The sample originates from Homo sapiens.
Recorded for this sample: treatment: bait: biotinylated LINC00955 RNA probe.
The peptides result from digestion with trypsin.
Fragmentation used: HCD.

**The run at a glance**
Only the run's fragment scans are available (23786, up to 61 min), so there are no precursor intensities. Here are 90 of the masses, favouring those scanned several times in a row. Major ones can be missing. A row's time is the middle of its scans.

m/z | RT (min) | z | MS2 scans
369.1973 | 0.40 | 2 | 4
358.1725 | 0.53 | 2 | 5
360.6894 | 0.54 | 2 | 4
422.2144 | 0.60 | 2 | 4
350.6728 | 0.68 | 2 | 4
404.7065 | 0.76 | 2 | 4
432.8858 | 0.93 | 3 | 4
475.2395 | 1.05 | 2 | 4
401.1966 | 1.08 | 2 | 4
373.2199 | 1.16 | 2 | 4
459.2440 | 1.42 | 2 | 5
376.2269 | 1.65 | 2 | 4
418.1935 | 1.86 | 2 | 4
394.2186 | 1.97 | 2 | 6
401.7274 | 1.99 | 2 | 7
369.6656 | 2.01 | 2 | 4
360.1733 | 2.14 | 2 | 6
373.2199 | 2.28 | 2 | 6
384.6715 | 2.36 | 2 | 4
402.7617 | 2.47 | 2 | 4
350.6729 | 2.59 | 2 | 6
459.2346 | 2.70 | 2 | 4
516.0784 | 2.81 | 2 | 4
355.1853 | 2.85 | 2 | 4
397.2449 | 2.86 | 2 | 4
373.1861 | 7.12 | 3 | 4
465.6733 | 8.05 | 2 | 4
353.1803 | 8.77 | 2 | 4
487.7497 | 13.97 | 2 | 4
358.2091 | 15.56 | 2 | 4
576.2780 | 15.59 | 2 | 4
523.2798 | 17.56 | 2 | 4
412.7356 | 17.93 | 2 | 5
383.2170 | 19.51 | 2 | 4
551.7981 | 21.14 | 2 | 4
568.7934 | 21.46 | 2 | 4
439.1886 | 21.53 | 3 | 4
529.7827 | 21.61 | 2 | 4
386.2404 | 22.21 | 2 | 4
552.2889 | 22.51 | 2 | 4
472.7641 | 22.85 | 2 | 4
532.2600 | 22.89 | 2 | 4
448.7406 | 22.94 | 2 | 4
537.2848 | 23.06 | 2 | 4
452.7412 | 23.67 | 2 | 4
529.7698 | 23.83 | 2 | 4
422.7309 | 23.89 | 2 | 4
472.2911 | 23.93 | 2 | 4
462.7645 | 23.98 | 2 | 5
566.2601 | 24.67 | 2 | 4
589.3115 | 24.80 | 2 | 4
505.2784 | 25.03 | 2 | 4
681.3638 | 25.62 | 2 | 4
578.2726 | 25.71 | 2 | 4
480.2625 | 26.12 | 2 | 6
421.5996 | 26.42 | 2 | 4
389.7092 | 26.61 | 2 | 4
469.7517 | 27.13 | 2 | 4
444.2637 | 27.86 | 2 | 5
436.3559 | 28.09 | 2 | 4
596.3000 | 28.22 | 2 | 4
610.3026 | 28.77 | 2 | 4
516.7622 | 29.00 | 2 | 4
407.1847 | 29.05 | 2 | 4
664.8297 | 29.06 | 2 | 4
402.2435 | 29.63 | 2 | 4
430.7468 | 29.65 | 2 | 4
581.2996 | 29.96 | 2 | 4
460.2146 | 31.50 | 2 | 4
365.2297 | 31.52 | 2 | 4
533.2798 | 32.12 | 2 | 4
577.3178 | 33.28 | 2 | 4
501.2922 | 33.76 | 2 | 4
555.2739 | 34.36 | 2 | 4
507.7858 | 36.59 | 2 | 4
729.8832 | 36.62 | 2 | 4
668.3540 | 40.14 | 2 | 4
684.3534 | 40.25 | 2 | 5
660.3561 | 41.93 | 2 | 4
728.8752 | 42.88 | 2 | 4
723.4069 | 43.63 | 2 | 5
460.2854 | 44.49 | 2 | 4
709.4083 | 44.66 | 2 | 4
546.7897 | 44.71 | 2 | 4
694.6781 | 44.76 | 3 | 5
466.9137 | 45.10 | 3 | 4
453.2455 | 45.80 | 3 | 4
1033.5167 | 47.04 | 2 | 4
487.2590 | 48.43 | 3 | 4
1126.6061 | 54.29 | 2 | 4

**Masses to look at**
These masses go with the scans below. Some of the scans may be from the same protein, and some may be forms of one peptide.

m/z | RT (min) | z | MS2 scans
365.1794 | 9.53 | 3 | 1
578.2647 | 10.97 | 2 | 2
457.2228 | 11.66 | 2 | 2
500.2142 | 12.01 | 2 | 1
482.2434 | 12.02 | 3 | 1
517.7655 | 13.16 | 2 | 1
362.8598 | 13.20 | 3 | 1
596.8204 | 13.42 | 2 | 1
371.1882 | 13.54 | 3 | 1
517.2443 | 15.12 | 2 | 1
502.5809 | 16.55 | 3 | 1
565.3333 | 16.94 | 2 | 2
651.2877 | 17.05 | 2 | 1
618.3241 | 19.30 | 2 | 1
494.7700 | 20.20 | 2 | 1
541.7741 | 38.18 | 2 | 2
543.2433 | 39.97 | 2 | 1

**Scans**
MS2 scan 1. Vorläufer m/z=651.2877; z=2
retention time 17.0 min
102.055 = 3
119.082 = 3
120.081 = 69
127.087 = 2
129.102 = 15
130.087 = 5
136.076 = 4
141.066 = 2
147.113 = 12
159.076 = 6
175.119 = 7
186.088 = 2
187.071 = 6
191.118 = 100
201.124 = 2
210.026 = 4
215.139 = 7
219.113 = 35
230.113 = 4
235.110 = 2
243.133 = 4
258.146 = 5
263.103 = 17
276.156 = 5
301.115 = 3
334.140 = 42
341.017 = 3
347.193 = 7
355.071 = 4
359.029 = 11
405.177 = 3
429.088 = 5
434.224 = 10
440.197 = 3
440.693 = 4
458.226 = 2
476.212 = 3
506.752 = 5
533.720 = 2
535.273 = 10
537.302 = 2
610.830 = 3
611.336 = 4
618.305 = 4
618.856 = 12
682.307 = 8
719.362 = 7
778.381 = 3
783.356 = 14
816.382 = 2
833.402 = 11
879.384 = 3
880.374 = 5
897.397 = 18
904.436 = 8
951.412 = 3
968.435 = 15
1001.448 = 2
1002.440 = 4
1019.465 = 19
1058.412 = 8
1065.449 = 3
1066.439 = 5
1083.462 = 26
Ion assignments:
147.113 y1 +K
276.156 y2 +E
347.193 y3 +A
434.224 y4 +S
535.273 y5 +T
682.307 y6 +M(ox)
783.356 y7 +T
897.397 y8 +N
968.435 y9 +A
1083.462 y10 +D
219.113 b2 +AF
334.140 b3 +D
405.177 b4 +A
129.102 y1-H2O
130.087 y1-NH3
258.146 y2-H2O
618.305 y6-CH4SO
719.362 y7-CH4SO
833.402 y8-CH4SO
879.384 y8-H2O
880.374 y8-NH3
440.197 y8-H2O++
440.693 y8-NH3++
904.436 y9-CH4SO
951.412 y9-NH3
476.212 y9-NH3++
1019.465 y10-CH4SO
1065.449 y10-H2O
1066.439 y10-NH3
533.720 y10-NH3++
191.118 a2
141.066 internal SA-H2O
159.076 internal SA
186.088 internal AN
187.071 internal DA
235.110 internal FD-CO
263.103 internal FD
301.115 internal DAN
102.055 imm. E
120.081 imm. F
Top candidate: AFDANTM(ox)TSAEK
Confidence in the match: near certain, 99%
Also possible: none close

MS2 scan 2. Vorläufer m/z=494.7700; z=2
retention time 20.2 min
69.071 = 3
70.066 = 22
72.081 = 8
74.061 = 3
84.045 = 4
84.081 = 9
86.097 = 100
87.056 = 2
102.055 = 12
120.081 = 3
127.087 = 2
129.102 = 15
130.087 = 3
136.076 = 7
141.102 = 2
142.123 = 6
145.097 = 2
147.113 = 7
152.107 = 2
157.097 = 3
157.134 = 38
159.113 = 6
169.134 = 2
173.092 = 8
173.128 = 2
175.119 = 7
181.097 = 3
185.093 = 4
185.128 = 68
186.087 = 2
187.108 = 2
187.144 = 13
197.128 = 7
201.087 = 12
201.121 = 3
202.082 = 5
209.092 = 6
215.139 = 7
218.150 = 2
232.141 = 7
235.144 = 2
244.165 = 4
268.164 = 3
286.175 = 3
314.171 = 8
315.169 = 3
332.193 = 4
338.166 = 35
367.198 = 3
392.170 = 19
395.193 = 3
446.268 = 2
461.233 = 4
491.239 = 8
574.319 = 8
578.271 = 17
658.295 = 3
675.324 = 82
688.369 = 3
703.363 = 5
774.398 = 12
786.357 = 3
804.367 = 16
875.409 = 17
Ion assignments:
147.113 y1 +K
218.150 y2 +A
332.193 y3 +N
461.233 y4 +E
574.319 y5 +I
703.363 y6 +E
774.398 y7 +A
215.139 b2 +LT
286.175 b3 +A
129.102 y1-H2O
130.087 y1-NH3
201.121 y2-NH3
315.169 y3-NH3
197.128 b2-H2O
268.164 b3-H2O
187.144 a2
74.061 imm. T
84.045 imm. E-H2O
84.081 imm. K-NH3
86.097 imm. L/I
87.056 imm. N
102.055 imm. E
Top candidate: LTAEIENAK
Confidence in the match: near certain, 99%
Also possible: none close
Probable second peptide in the scan: IAEPSVC(cam)GR/2 at m/z 494.75, with y1 175.119, b2 185.128, y2 232.141, b3 314.171, y3 392.170, y4 491.239, y5 578.271, y6 675.324, y7 804.367, y8 875.409

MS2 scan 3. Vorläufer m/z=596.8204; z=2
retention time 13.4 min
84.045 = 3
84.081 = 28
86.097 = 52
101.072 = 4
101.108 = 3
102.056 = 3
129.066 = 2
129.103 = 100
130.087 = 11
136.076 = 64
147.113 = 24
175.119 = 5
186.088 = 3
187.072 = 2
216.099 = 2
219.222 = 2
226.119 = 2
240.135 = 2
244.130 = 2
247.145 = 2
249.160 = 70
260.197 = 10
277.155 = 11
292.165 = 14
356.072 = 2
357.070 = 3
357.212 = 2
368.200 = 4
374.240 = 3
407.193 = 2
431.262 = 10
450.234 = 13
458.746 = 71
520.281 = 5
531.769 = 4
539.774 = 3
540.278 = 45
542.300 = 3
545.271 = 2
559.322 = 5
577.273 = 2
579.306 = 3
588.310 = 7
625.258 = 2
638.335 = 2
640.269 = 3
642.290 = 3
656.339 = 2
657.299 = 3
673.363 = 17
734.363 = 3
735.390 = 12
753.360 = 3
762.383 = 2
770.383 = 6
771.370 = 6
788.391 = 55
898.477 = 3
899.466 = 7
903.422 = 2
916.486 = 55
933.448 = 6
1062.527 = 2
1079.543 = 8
Ion assignments:
147.113 y1 +K
260.197 y2 +L
374.240 y3 +N
431.262 y4 +G
559.322 y5 +Q
673.363 y6 +N
788.391 y7 +D
916.486 y8 +K
458.746 y8++
1079.543 y9 +Y
540.278 y9++
277.155 b2 +LY
520.281 b4 +KD
762.383 b6 +NQ
933.448 b8 +GN
129.103 y1-H2O
130.087 y1-NH3
357.212 y3-NH3
656.339 y6-NH3
770.383 y7-H2O
771.370 y7-NH3
898.477 y8-H2O
899.466 y8-NH3
450.234 y8-NH3++
1062.527 y9-NH3
531.769 y9-NH3++
249.160 a2
588.310 parent-NH3++
186.088 internal QG
244.130 internal KD
292.165 internal YK
407.193 internal YKD
84.045 imm. Q-NH3
84.081 imm. K-NH3
86.097 imm. L/I
101.072 imm. Q
101.108 imm. K
136.076 imm. Y
Top candidate: LYKDNQGNLK
Confidence in the match: near certain, 99%
Also possible: none close

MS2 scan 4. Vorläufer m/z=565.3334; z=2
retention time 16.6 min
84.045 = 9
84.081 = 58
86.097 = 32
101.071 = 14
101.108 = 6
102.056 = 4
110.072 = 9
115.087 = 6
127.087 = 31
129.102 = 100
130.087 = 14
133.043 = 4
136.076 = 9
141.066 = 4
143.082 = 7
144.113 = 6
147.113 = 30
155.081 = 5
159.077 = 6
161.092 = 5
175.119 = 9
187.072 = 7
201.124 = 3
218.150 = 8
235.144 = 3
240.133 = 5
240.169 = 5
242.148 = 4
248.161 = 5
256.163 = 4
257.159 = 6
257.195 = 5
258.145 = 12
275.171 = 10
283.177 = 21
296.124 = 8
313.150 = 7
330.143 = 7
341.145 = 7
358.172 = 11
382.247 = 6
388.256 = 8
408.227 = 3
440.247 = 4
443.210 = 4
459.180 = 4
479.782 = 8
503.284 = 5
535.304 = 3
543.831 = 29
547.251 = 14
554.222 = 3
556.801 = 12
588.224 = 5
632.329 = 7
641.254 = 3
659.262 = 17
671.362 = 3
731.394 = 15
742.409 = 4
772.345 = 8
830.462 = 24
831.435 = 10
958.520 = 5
Ion assignments:
147.113 y1 +K
503.284 y4 +LNE
632.329 y5 +E
731.394 y6 +V
830.462 y7 +V
479.782 y8++ +K
129.102 y1-H2O
130.087 y1-NH3
258.145 y2-H2O
283.177 b2-NH3
382.247 b3-NH3
144.113 a1
84.045 imm. E-H2O
84.081 imm. K-NH3
86.097 imm. L/I
101.108 imm. K
102.056 imm. E
Top candidate: K(carb)KVVELNEK
Confidence in the match: very likely, 85%
Also possible: anything else (long shot, 15%)

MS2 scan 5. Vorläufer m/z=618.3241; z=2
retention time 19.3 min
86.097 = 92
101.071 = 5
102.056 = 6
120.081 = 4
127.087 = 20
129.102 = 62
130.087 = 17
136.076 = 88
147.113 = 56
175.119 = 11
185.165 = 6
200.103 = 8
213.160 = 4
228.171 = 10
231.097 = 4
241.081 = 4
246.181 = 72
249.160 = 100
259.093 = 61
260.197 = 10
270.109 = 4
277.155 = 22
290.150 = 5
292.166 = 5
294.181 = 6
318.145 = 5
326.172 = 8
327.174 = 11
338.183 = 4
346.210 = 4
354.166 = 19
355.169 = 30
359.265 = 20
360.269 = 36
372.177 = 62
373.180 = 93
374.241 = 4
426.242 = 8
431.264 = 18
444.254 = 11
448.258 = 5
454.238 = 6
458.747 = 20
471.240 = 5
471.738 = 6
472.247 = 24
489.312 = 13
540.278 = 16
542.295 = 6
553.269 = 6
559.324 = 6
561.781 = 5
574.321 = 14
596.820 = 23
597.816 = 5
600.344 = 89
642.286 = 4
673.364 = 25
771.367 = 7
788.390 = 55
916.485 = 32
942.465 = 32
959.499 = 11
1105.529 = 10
Against scan 3, the neutral mass is about 43.01 Da heavier. Recurring here: scan 3's b2, y1, y2, y3, y4, y5, y6 and y7. Moved by the same mass, divided by the ion's charge: scan 3's y8 to 959.499, y9++ to 561.781.
Ion assignments:
147.113 y1 +K
260.197 y2 +L
374.241 y3 +N
431.264 y4 +G
559.324 y5 +Q
673.364 y6 +N
788.390 y7 +D
959.499 y8 +K(carb)
561.781 y9++ +Y
277.155 b2 +LY
448.258 b3 +K(carb)
129.102 y1-H2O
130.087 y1-NH3
542.295 y5-NH3
771.367 y7-NH3
942.465 y8-NH3
471.240 y8-H2O++
471.738 y8-NH3++
1105.529 y9-NH3
553.269 y9-NH3++
249.160 a2
86.097 imm. L/I
101.071 imm. Q
136.076 imm. Y
Top candidate: LYK(carb)DNQGNLK
Confidence in the match: likely, 80%
Also possible: (carb)-LYKDNQGNLK (long shot, 10%)
Same sequence; the site is what is uncertain.

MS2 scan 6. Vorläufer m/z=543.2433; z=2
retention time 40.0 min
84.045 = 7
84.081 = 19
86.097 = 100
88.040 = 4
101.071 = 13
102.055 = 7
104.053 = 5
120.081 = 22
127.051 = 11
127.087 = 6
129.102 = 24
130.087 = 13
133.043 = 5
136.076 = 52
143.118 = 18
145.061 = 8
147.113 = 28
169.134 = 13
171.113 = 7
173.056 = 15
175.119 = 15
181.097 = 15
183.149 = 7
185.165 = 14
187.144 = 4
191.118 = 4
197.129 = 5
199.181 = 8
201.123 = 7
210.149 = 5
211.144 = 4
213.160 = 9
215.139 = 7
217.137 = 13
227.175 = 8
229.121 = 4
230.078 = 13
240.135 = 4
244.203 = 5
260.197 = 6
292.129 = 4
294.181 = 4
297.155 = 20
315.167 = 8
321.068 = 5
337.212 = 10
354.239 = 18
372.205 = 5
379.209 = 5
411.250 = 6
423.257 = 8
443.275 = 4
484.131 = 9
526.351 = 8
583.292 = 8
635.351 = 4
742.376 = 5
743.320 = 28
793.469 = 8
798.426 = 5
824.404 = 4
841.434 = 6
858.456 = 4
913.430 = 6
Ion assignments:
147.113 y1 +K
260.197 y2 +L
423.257 y3 +Y
583.292 y4 +C(cam)
743.320 y5 +C(cam)
913.430 y7 +GL
173.056 b2 +GD
230.078 b3 +G
129.102 y1-H2O
130.087 y1-NH3
145.061 a2
484.131 internal C(cam)C(cam)Y
84.081 imm. K-NH3
86.097 imm. L/I
88.040 imm. D
133.043 imm. C(cam)
136.076 imm. Y
Top candidate: GDGLC(cam)C(cam)YLK
Confidence in the match: near certain, 99%
Also possible: none close

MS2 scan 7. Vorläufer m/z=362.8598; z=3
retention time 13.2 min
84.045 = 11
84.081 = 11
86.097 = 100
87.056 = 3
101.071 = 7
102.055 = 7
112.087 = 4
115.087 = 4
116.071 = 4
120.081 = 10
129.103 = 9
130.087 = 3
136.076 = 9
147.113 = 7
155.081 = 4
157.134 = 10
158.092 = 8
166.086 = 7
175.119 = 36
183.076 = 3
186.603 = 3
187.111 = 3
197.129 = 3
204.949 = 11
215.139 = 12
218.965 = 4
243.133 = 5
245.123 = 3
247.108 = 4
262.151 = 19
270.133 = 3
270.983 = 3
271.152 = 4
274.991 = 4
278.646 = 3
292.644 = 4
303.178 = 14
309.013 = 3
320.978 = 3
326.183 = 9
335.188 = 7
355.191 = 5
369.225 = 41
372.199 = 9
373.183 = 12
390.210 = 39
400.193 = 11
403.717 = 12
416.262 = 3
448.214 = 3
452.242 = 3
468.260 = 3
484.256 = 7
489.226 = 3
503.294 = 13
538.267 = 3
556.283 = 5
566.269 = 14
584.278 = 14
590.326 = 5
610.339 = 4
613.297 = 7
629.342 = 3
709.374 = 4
Ion assignments:
175.119 y1 +R
390.210 y3 +TN
503.294 y4 +L
584.278 b5
158.092 y1-NH3
271.152 y2-H2O
372.199 y3-H2O
373.183 y3-NH3
186.603 y3-H2O++
566.269 b5-H2O
197.129 internal LT-H2O
215.139 internal LT
86.097 imm. L/I
87.056 imm. N
112.087 imm. R-NH3
120.081 imm. F
136.076 imm. Y
Top candidate: SYSFVLTNR
Confidence in the match: likely, 70%
Also possible: anything else (long shot, 30%)

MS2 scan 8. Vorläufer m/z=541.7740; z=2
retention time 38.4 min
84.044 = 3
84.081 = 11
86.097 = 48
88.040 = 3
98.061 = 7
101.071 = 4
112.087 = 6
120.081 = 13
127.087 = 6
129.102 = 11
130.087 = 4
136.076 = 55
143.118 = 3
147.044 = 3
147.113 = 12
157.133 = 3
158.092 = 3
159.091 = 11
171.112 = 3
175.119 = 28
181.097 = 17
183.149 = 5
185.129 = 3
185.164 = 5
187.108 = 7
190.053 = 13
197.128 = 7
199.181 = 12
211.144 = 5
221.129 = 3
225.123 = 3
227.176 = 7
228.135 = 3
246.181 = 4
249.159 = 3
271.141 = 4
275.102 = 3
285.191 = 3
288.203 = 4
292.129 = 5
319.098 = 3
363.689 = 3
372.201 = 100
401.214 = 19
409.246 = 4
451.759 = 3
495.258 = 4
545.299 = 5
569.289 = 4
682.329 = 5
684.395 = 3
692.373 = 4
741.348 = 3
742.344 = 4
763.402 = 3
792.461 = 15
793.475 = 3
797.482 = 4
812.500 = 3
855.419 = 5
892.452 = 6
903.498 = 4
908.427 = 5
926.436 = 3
Ion assignments:
175.119 y1 +R
401.214 y3 +PE
372.201 y5++ +WR
225.123 b2 +(pyro)-QL
682.329 b5 +DWR
908.427 b7 +PE
158.092 y1-NH3
363.689 y5-NH3++
84.044 a1
197.128 a2
86.097 imm. L/I
88.040 imm. D
101.071 imm. Q
112.087 imm. R-NH3
159.091 imm. W
Top candidate: (pyro)-QLDWRPER
Confidence in the match: likely, 70%
Also possible: anything else (long shot, 30%)

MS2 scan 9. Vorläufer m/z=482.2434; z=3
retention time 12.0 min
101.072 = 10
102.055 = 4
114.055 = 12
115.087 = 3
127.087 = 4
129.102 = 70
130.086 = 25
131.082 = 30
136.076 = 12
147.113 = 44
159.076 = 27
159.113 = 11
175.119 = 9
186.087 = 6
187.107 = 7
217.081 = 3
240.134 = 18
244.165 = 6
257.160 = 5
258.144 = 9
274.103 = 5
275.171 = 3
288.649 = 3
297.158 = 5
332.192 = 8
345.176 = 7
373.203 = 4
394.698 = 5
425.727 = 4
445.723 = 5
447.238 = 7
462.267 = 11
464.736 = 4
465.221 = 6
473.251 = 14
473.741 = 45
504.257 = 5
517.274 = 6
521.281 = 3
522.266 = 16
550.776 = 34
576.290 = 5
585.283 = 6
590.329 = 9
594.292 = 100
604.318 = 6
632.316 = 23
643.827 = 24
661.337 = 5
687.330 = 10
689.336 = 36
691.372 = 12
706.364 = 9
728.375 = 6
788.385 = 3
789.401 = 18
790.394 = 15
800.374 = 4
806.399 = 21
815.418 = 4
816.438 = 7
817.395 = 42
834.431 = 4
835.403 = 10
Ion assignments:
175.119 y1 +R
373.203 y6++
473.741 y8++ +NS
522.266 y9++ +P
550.776 y10++ +G
594.292 y11++ +S
643.827 y12++ +V
159.076 b2 +AS
258.144 b3 +V
345.176 b4 +S
728.375 y6-NH3
464.736 y8-H2O++
465.221 y8-NH3++
585.283 y11-H2O++
240.134 b3-H2O
131.082 a2
102.055 imm. E
Top candidate: ASVSGPNSPSETRR
Confidence in the match: near certain, 99%
Also possible: none close

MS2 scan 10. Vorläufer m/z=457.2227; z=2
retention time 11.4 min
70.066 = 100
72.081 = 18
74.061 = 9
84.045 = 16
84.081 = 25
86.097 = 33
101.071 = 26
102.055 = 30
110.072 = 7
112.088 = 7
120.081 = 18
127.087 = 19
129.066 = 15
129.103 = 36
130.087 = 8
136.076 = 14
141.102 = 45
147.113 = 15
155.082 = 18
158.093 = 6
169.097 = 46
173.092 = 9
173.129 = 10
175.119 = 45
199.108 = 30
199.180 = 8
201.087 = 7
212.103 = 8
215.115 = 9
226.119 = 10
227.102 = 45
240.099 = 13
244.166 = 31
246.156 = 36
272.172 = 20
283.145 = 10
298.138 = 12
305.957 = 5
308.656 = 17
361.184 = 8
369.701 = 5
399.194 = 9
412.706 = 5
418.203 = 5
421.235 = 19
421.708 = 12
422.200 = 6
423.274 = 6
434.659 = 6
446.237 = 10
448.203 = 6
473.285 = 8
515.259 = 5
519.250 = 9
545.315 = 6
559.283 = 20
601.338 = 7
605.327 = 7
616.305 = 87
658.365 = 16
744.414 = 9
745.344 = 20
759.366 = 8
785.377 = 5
Ion assignments:
175.119 y1 +R
246.156 y2 +A
418.203 y3 +D(cam)
519.250 y4 +T
616.305 y5 +P
308.656 y5++
745.344 y6 +E
421.708 y7++ +P
169.097 b2 +AP
298.138 b3 +E
158.093 y1-NH3
412.706 y7-H2O++
141.102 a2
70.066 imm. P
74.061 imm. T
84.045 imm. E-H2O
102.055 imm. E
112.088 imm. R-NH3
Top candidate: APEPTD(cam)AR
Confidence in the match: likely, 75%
Also possible: anything else (long shot, 25%)

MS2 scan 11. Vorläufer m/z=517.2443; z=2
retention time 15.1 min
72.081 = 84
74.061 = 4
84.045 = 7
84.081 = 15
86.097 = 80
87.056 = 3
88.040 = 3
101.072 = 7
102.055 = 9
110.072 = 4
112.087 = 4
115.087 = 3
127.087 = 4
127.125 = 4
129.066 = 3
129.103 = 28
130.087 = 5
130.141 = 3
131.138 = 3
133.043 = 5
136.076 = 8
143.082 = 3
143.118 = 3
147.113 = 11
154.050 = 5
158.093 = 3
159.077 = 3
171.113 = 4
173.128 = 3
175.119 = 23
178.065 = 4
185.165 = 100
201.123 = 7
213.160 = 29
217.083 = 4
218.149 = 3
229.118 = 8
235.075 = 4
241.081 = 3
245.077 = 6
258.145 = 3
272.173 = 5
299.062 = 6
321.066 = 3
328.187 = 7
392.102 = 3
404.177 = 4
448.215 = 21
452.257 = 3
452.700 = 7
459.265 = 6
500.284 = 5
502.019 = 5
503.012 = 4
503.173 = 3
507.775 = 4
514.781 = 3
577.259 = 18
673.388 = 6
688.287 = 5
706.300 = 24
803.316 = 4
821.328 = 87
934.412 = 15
Ion assignments:
175.119 y1 +R
448.215 y4 +GSE
577.259 y5 +E
706.300 y6 +E
821.328 y7 +D
934.412 y8 +L
213.160 b2 +VL
328.187 b3 +D
158.093 y1-NH3
688.287 y6-H2O
803.316 y7-H2O
185.165 a2
201.123 internal LD-CO
217.083 internal SE
229.118 internal LD
245.077 internal DE
72.081 imm. V
84.045 imm. E-H2O
86.097 imm. L/I
88.040 imm. D
102.055 imm. E
112.087 imm. R-NH3
Top candidate: VLDEEGSER
Confidence in the match: near certain, 99%
Also possible: none close

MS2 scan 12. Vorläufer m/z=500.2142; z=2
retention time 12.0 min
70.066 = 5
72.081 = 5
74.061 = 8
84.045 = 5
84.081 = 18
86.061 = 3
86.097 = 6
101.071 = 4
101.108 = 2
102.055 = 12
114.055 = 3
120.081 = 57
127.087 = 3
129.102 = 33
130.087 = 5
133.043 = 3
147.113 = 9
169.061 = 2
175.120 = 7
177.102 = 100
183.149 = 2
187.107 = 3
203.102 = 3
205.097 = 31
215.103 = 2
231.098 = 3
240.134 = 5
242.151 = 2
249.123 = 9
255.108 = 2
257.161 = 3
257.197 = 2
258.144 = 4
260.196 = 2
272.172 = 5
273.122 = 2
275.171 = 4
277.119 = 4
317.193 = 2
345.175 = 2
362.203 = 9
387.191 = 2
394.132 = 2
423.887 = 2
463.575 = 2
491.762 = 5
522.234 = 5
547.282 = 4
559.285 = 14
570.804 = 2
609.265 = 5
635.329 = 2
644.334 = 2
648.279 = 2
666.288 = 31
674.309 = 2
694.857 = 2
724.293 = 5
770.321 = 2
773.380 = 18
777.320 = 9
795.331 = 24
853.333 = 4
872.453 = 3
Ion assignments:
147.113 y1 +K
275.171 y2 +Q
362.203 y3 +S
522.234 y4 +C(cam)
609.265 y5 +S
666.288 y6 +G
795.331 y7 +E
205.097 b2 +GF
129.102 y1-H2O
130.087 y1-NH3
257.161 y2-H2O
258.144 y2-NH3
345.175 y3-NH3
648.279 y6-H2O
777.320 y7-H2O
177.102 a2
249.123 internal FE-CO
277.119 internal FE
84.045 imm. E-H2O
84.081 imm. K-NH3
101.071 imm. Q
101.108 imm. K
102.055 imm. E
120.081 imm. F
133.043 imm. C(cam)
Top candidate: GFEGSC(cam)SQK
Confidence in the match: near certain, 99%
Also possible: none close

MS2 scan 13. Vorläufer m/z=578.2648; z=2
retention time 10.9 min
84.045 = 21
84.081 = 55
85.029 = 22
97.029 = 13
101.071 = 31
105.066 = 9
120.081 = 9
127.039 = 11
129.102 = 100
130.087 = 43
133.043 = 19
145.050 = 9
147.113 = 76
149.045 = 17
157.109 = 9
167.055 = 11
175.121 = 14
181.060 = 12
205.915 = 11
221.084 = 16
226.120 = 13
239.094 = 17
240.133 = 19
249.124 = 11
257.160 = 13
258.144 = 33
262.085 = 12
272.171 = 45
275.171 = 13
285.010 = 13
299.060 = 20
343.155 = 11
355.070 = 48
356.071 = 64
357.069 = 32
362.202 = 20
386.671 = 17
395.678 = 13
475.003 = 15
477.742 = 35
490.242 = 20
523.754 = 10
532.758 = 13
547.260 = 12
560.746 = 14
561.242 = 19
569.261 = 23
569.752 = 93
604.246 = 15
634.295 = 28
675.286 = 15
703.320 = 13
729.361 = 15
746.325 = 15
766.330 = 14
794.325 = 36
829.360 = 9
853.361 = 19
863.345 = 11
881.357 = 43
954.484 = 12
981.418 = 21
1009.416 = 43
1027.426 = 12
Compared with scan 12, this peptide measures about 156.10 Da heavier. Shared peaks include scan 12's y1, y2 and y3.
Ion assignments:
147.113 y1 +K
275.171 y2 +Q
362.202 y3 +S
490.242 b4
547.260 b5 +G
634.295 b6 +S
794.325 b7 +C(cam)
881.357 b8 +S
1009.416 b9 +Q
129.102 y1-H2O
130.087 y1-NH3
257.160 y2-H2O
258.144 y2-NH3
981.418 y9-H2O
863.345 b8-H2O
766.330 a7
853.361 a8
569.261 parent-H2O++
569.752 parent-NH3++
84.045 imm. E-H2O
84.081 imm. K-NH3
101.071 imm. Q
120.081 imm. F
133.043 imm. C(cam)
Top candidate: RGFEGSC(cam)SQK
Confidence in the match: near certain, 99%
Also possible: none close

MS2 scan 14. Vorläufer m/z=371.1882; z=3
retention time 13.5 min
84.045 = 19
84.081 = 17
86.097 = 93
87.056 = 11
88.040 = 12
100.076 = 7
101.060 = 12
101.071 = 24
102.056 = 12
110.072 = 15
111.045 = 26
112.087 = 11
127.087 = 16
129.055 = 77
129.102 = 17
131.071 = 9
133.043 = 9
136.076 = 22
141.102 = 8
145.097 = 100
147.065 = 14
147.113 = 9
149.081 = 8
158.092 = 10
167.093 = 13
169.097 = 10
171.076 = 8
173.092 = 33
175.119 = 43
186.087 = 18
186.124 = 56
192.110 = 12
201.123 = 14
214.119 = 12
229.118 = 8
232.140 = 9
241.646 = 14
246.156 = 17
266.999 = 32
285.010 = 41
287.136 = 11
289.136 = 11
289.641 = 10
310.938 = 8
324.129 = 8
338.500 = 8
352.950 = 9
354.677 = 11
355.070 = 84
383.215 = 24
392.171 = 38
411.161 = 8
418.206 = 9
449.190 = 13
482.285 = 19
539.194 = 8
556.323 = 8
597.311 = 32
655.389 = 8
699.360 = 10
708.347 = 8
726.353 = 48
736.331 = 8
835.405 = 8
Ion assignments:
175.119 y1 +R
246.156 y2 +A
383.215 y3 +H
192.110 y3++
482.285 y4 +V
241.646 y4++
597.311 y5 +D
726.353 y6 +E
173.092 b2 +TA
287.136 b3 +N
158.092 y1-NH3
708.347 y6-H2O
354.677 y6-H2O++
145.097 a2
84.045 imm. E-H2O
87.056 imm. N
88.040 imm. D
102.056 imm. E
110.072 imm. H
112.087 imm. R-NH3
Top candidate: TANVEDVHAR
Confidence in the match: near certain, 99%
Also possible: none close

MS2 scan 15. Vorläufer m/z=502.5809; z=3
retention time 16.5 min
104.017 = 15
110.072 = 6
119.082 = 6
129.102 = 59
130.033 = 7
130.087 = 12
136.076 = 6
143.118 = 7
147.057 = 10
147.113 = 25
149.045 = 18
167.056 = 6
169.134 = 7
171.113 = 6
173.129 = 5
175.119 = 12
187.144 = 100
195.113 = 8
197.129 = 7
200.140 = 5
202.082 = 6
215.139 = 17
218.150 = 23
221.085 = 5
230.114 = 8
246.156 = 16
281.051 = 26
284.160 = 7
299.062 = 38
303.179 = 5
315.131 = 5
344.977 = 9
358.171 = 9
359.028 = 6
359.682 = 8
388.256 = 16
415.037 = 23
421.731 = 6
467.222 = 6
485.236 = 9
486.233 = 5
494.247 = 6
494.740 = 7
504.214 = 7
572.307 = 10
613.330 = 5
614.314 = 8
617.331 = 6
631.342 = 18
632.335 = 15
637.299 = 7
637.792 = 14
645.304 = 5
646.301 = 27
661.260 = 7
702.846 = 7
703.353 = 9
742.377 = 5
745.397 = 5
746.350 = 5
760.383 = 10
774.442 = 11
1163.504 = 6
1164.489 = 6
Ion assignments:
147.113 y1 +K
218.150 y2 +A
388.256 y4 +GL
631.342 y6 +EN
760.383 y7 +E
1163.504 y10 +NDC(pam)
646.301 y11++ +K
702.846 y12++ +L
215.139 b2 +TL
572.307 b5 +KND
746.350 b6 +C(pam)
129.102 y1-H2O
130.087 y1-NH3
200.140 y2-H2O
613.330 y6-H2O
614.314 y6-NH3
742.377 y7-H2O
637.299 y11-H2O++
637.792 y11-NH3++
197.129 b2-H2O
187.144 a2
143.118 internal GL-CO
171.113 internal GL
358.171 internal KND
703.353 y12++ iso1
Top candidate: TLKNDC(pam)EENGLAK
Confidence in the match: very likely, 90%
Also possible: none close

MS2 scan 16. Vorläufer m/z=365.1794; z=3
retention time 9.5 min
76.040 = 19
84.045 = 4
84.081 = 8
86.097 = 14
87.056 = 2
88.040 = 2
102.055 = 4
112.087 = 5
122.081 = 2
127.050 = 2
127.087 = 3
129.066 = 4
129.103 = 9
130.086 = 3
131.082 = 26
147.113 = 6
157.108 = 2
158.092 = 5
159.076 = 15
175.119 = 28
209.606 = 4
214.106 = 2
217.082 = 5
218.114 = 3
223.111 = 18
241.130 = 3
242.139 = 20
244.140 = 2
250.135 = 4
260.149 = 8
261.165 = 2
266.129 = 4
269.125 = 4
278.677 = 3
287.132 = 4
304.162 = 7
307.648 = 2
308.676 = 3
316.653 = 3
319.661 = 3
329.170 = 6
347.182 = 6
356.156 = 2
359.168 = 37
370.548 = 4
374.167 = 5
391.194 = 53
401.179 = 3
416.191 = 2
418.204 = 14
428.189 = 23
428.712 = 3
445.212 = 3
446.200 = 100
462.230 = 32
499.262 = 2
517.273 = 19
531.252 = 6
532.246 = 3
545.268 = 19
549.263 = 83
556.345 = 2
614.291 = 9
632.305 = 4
Ion assignments:
175.119 y1 +R
304.162 y2 +E
391.194 y3 +S
462.230 y4 +A
549.263 y5 +S
244.140 b2 +RS
359.168 b3 +D
446.200 b4 +S
545.268 b5 +V
632.305 b6 +S
316.653 b6++
157.108 y1-H2O
158.092 y1-NH3
287.132 y2-NH3
374.167 y3-NH3
531.252 y5-H2O
266.129 y5-H2O++
428.189 b4-H2O
614.291 b6-H2O
307.648 b6-H2O++
418.204 a4
517.273 a5
131.082 internal SA-CO
159.076 internal SA
217.082 internal SE
84.045 imm. E-H2O
88.040 imm. D
102.055 imm. E
112.087 imm. R-NH3
Top candidate: RSDSVSASER
Confidence in the match: near certain, 99%
Also possible: none close

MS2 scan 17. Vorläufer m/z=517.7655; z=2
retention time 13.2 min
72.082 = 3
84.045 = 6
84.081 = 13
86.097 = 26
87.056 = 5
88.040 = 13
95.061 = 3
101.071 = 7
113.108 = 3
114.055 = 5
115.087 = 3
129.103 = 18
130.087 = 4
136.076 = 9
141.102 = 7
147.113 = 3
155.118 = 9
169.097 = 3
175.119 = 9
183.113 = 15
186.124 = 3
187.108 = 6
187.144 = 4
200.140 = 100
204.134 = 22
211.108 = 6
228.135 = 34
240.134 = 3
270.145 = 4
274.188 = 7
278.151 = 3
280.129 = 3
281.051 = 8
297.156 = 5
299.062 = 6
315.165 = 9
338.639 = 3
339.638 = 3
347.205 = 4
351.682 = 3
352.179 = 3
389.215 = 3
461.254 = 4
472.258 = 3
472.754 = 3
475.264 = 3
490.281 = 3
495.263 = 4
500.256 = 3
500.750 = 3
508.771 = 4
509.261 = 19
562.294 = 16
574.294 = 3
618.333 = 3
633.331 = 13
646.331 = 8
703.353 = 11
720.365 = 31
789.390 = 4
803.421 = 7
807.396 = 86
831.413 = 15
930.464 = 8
Ion assignments:
175.119 y1 +R
347.205 y3 +AT
475.264 y4 +Q
562.294 y5 +S
633.331 y6 +A
720.365 y7 +S
807.396 y8 +S
228.135 b2 +NL
315.165 b3 +S
351.682 y7-H2O++
789.390 y8-H2O
211.108 b2-NH3
297.156 b3-H2O
87.056 a1
200.140 a2
84.045 imm. Q-NH3
86.097 imm. L/I
101.071 imm. Q
Top candidate: NLSSASQATR
Confidence in the match: near certain, 99%
Also possible: none close

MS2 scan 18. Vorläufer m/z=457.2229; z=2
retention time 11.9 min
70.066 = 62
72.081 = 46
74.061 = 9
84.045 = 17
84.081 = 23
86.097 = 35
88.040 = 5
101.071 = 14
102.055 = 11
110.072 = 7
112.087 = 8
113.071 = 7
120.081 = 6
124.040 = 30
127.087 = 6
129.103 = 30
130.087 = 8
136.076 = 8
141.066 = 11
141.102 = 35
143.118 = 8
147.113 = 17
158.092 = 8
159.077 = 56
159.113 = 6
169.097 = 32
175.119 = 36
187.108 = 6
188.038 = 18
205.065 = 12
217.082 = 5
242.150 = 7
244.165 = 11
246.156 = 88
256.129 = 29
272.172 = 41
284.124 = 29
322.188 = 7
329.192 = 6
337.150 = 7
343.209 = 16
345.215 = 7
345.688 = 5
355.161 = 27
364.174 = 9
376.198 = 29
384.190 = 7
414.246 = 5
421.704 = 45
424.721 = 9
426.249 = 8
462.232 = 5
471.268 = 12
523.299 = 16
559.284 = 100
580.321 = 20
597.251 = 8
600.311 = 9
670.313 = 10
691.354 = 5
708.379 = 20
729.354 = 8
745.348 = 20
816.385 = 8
Ion assignments:
175.119 y1 +R
246.156 y2 +A
462.232 y4 +TD
559.284 y5 +P
745.348 y6 +E(cam)
421.704 y7++ +P
169.097 b2 +AP
355.161 b3 +E(cam)
158.092 y1-NH3
364.174 y6-H2O++
337.150 b3-H2O
141.102 a2
597.251 internal PE(cam)PTD
70.066 imm. P
74.061 imm. T
88.040 imm. D
112.087 imm. R-NH3
Top candidate: APE(cam)PTDAR
Confidence in the match: very likely, 90%
Also possible: none close

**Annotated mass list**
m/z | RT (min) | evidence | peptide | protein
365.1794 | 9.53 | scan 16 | RSDSVSASER | HTATSF1
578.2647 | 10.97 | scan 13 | RGFEGSC(cam)SQK | HTATSF1
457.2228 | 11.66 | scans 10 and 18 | APE(cam)PTDAR | HTATSF1
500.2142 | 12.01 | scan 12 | GFEGSC(cam)SQK | HTATSF1
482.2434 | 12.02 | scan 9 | ASVSGPNSPSETRR | MID1
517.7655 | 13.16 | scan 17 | NLSSASQATR | PKP3
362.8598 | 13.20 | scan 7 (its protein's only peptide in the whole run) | SYSFVLTNR (uncertain) | PTPRD, if the peptide is right (rests on one peptide)
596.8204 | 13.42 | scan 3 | LYKDNQGNLK | HTATSF1
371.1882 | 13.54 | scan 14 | TANVEDVHAR | HTATSF1
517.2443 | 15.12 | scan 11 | VLDEEGSER | HTATSF1
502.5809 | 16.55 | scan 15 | TLKNDC(pam)EENGLAK | HTATSF1
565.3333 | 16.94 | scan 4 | K(carb)KVVELNEK | CCDC170
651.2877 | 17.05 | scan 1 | AFDANTM(ox)TSAEK | MID1
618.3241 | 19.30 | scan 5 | LYK(carb)DNQGNLK (site uncertain) | HTATSF1
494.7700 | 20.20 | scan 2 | LTAEIENAK | KRT85 (or a close relative), a contaminant
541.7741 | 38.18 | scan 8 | (pyro)-QLDWRPER (uncertain) | HTATSF1, if the peptide is right
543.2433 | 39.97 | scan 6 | GDGLC(cam)C(cam)YLK | HTATSF1

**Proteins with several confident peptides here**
- Scans 1 and 9: 2 peptides of E3 ubiquitin-protein ligase Midline-1 (MID1, O15344). These scans cover residues 89-102 and 105-116 of its 667 residues.
- Scans 3, 5, 6, 11, 12, 13, 14, 15, 16 and 18: 9 peptides of 17S U2 SnRNP complex component HTATSF1 (HTATSF1, O43719). These scans cover residues 86-95, 105-112, 172-190, 384-393, 474-483, 507-519 and 610-618 of its 755 residues. Scans 8 and 10 may belong here too.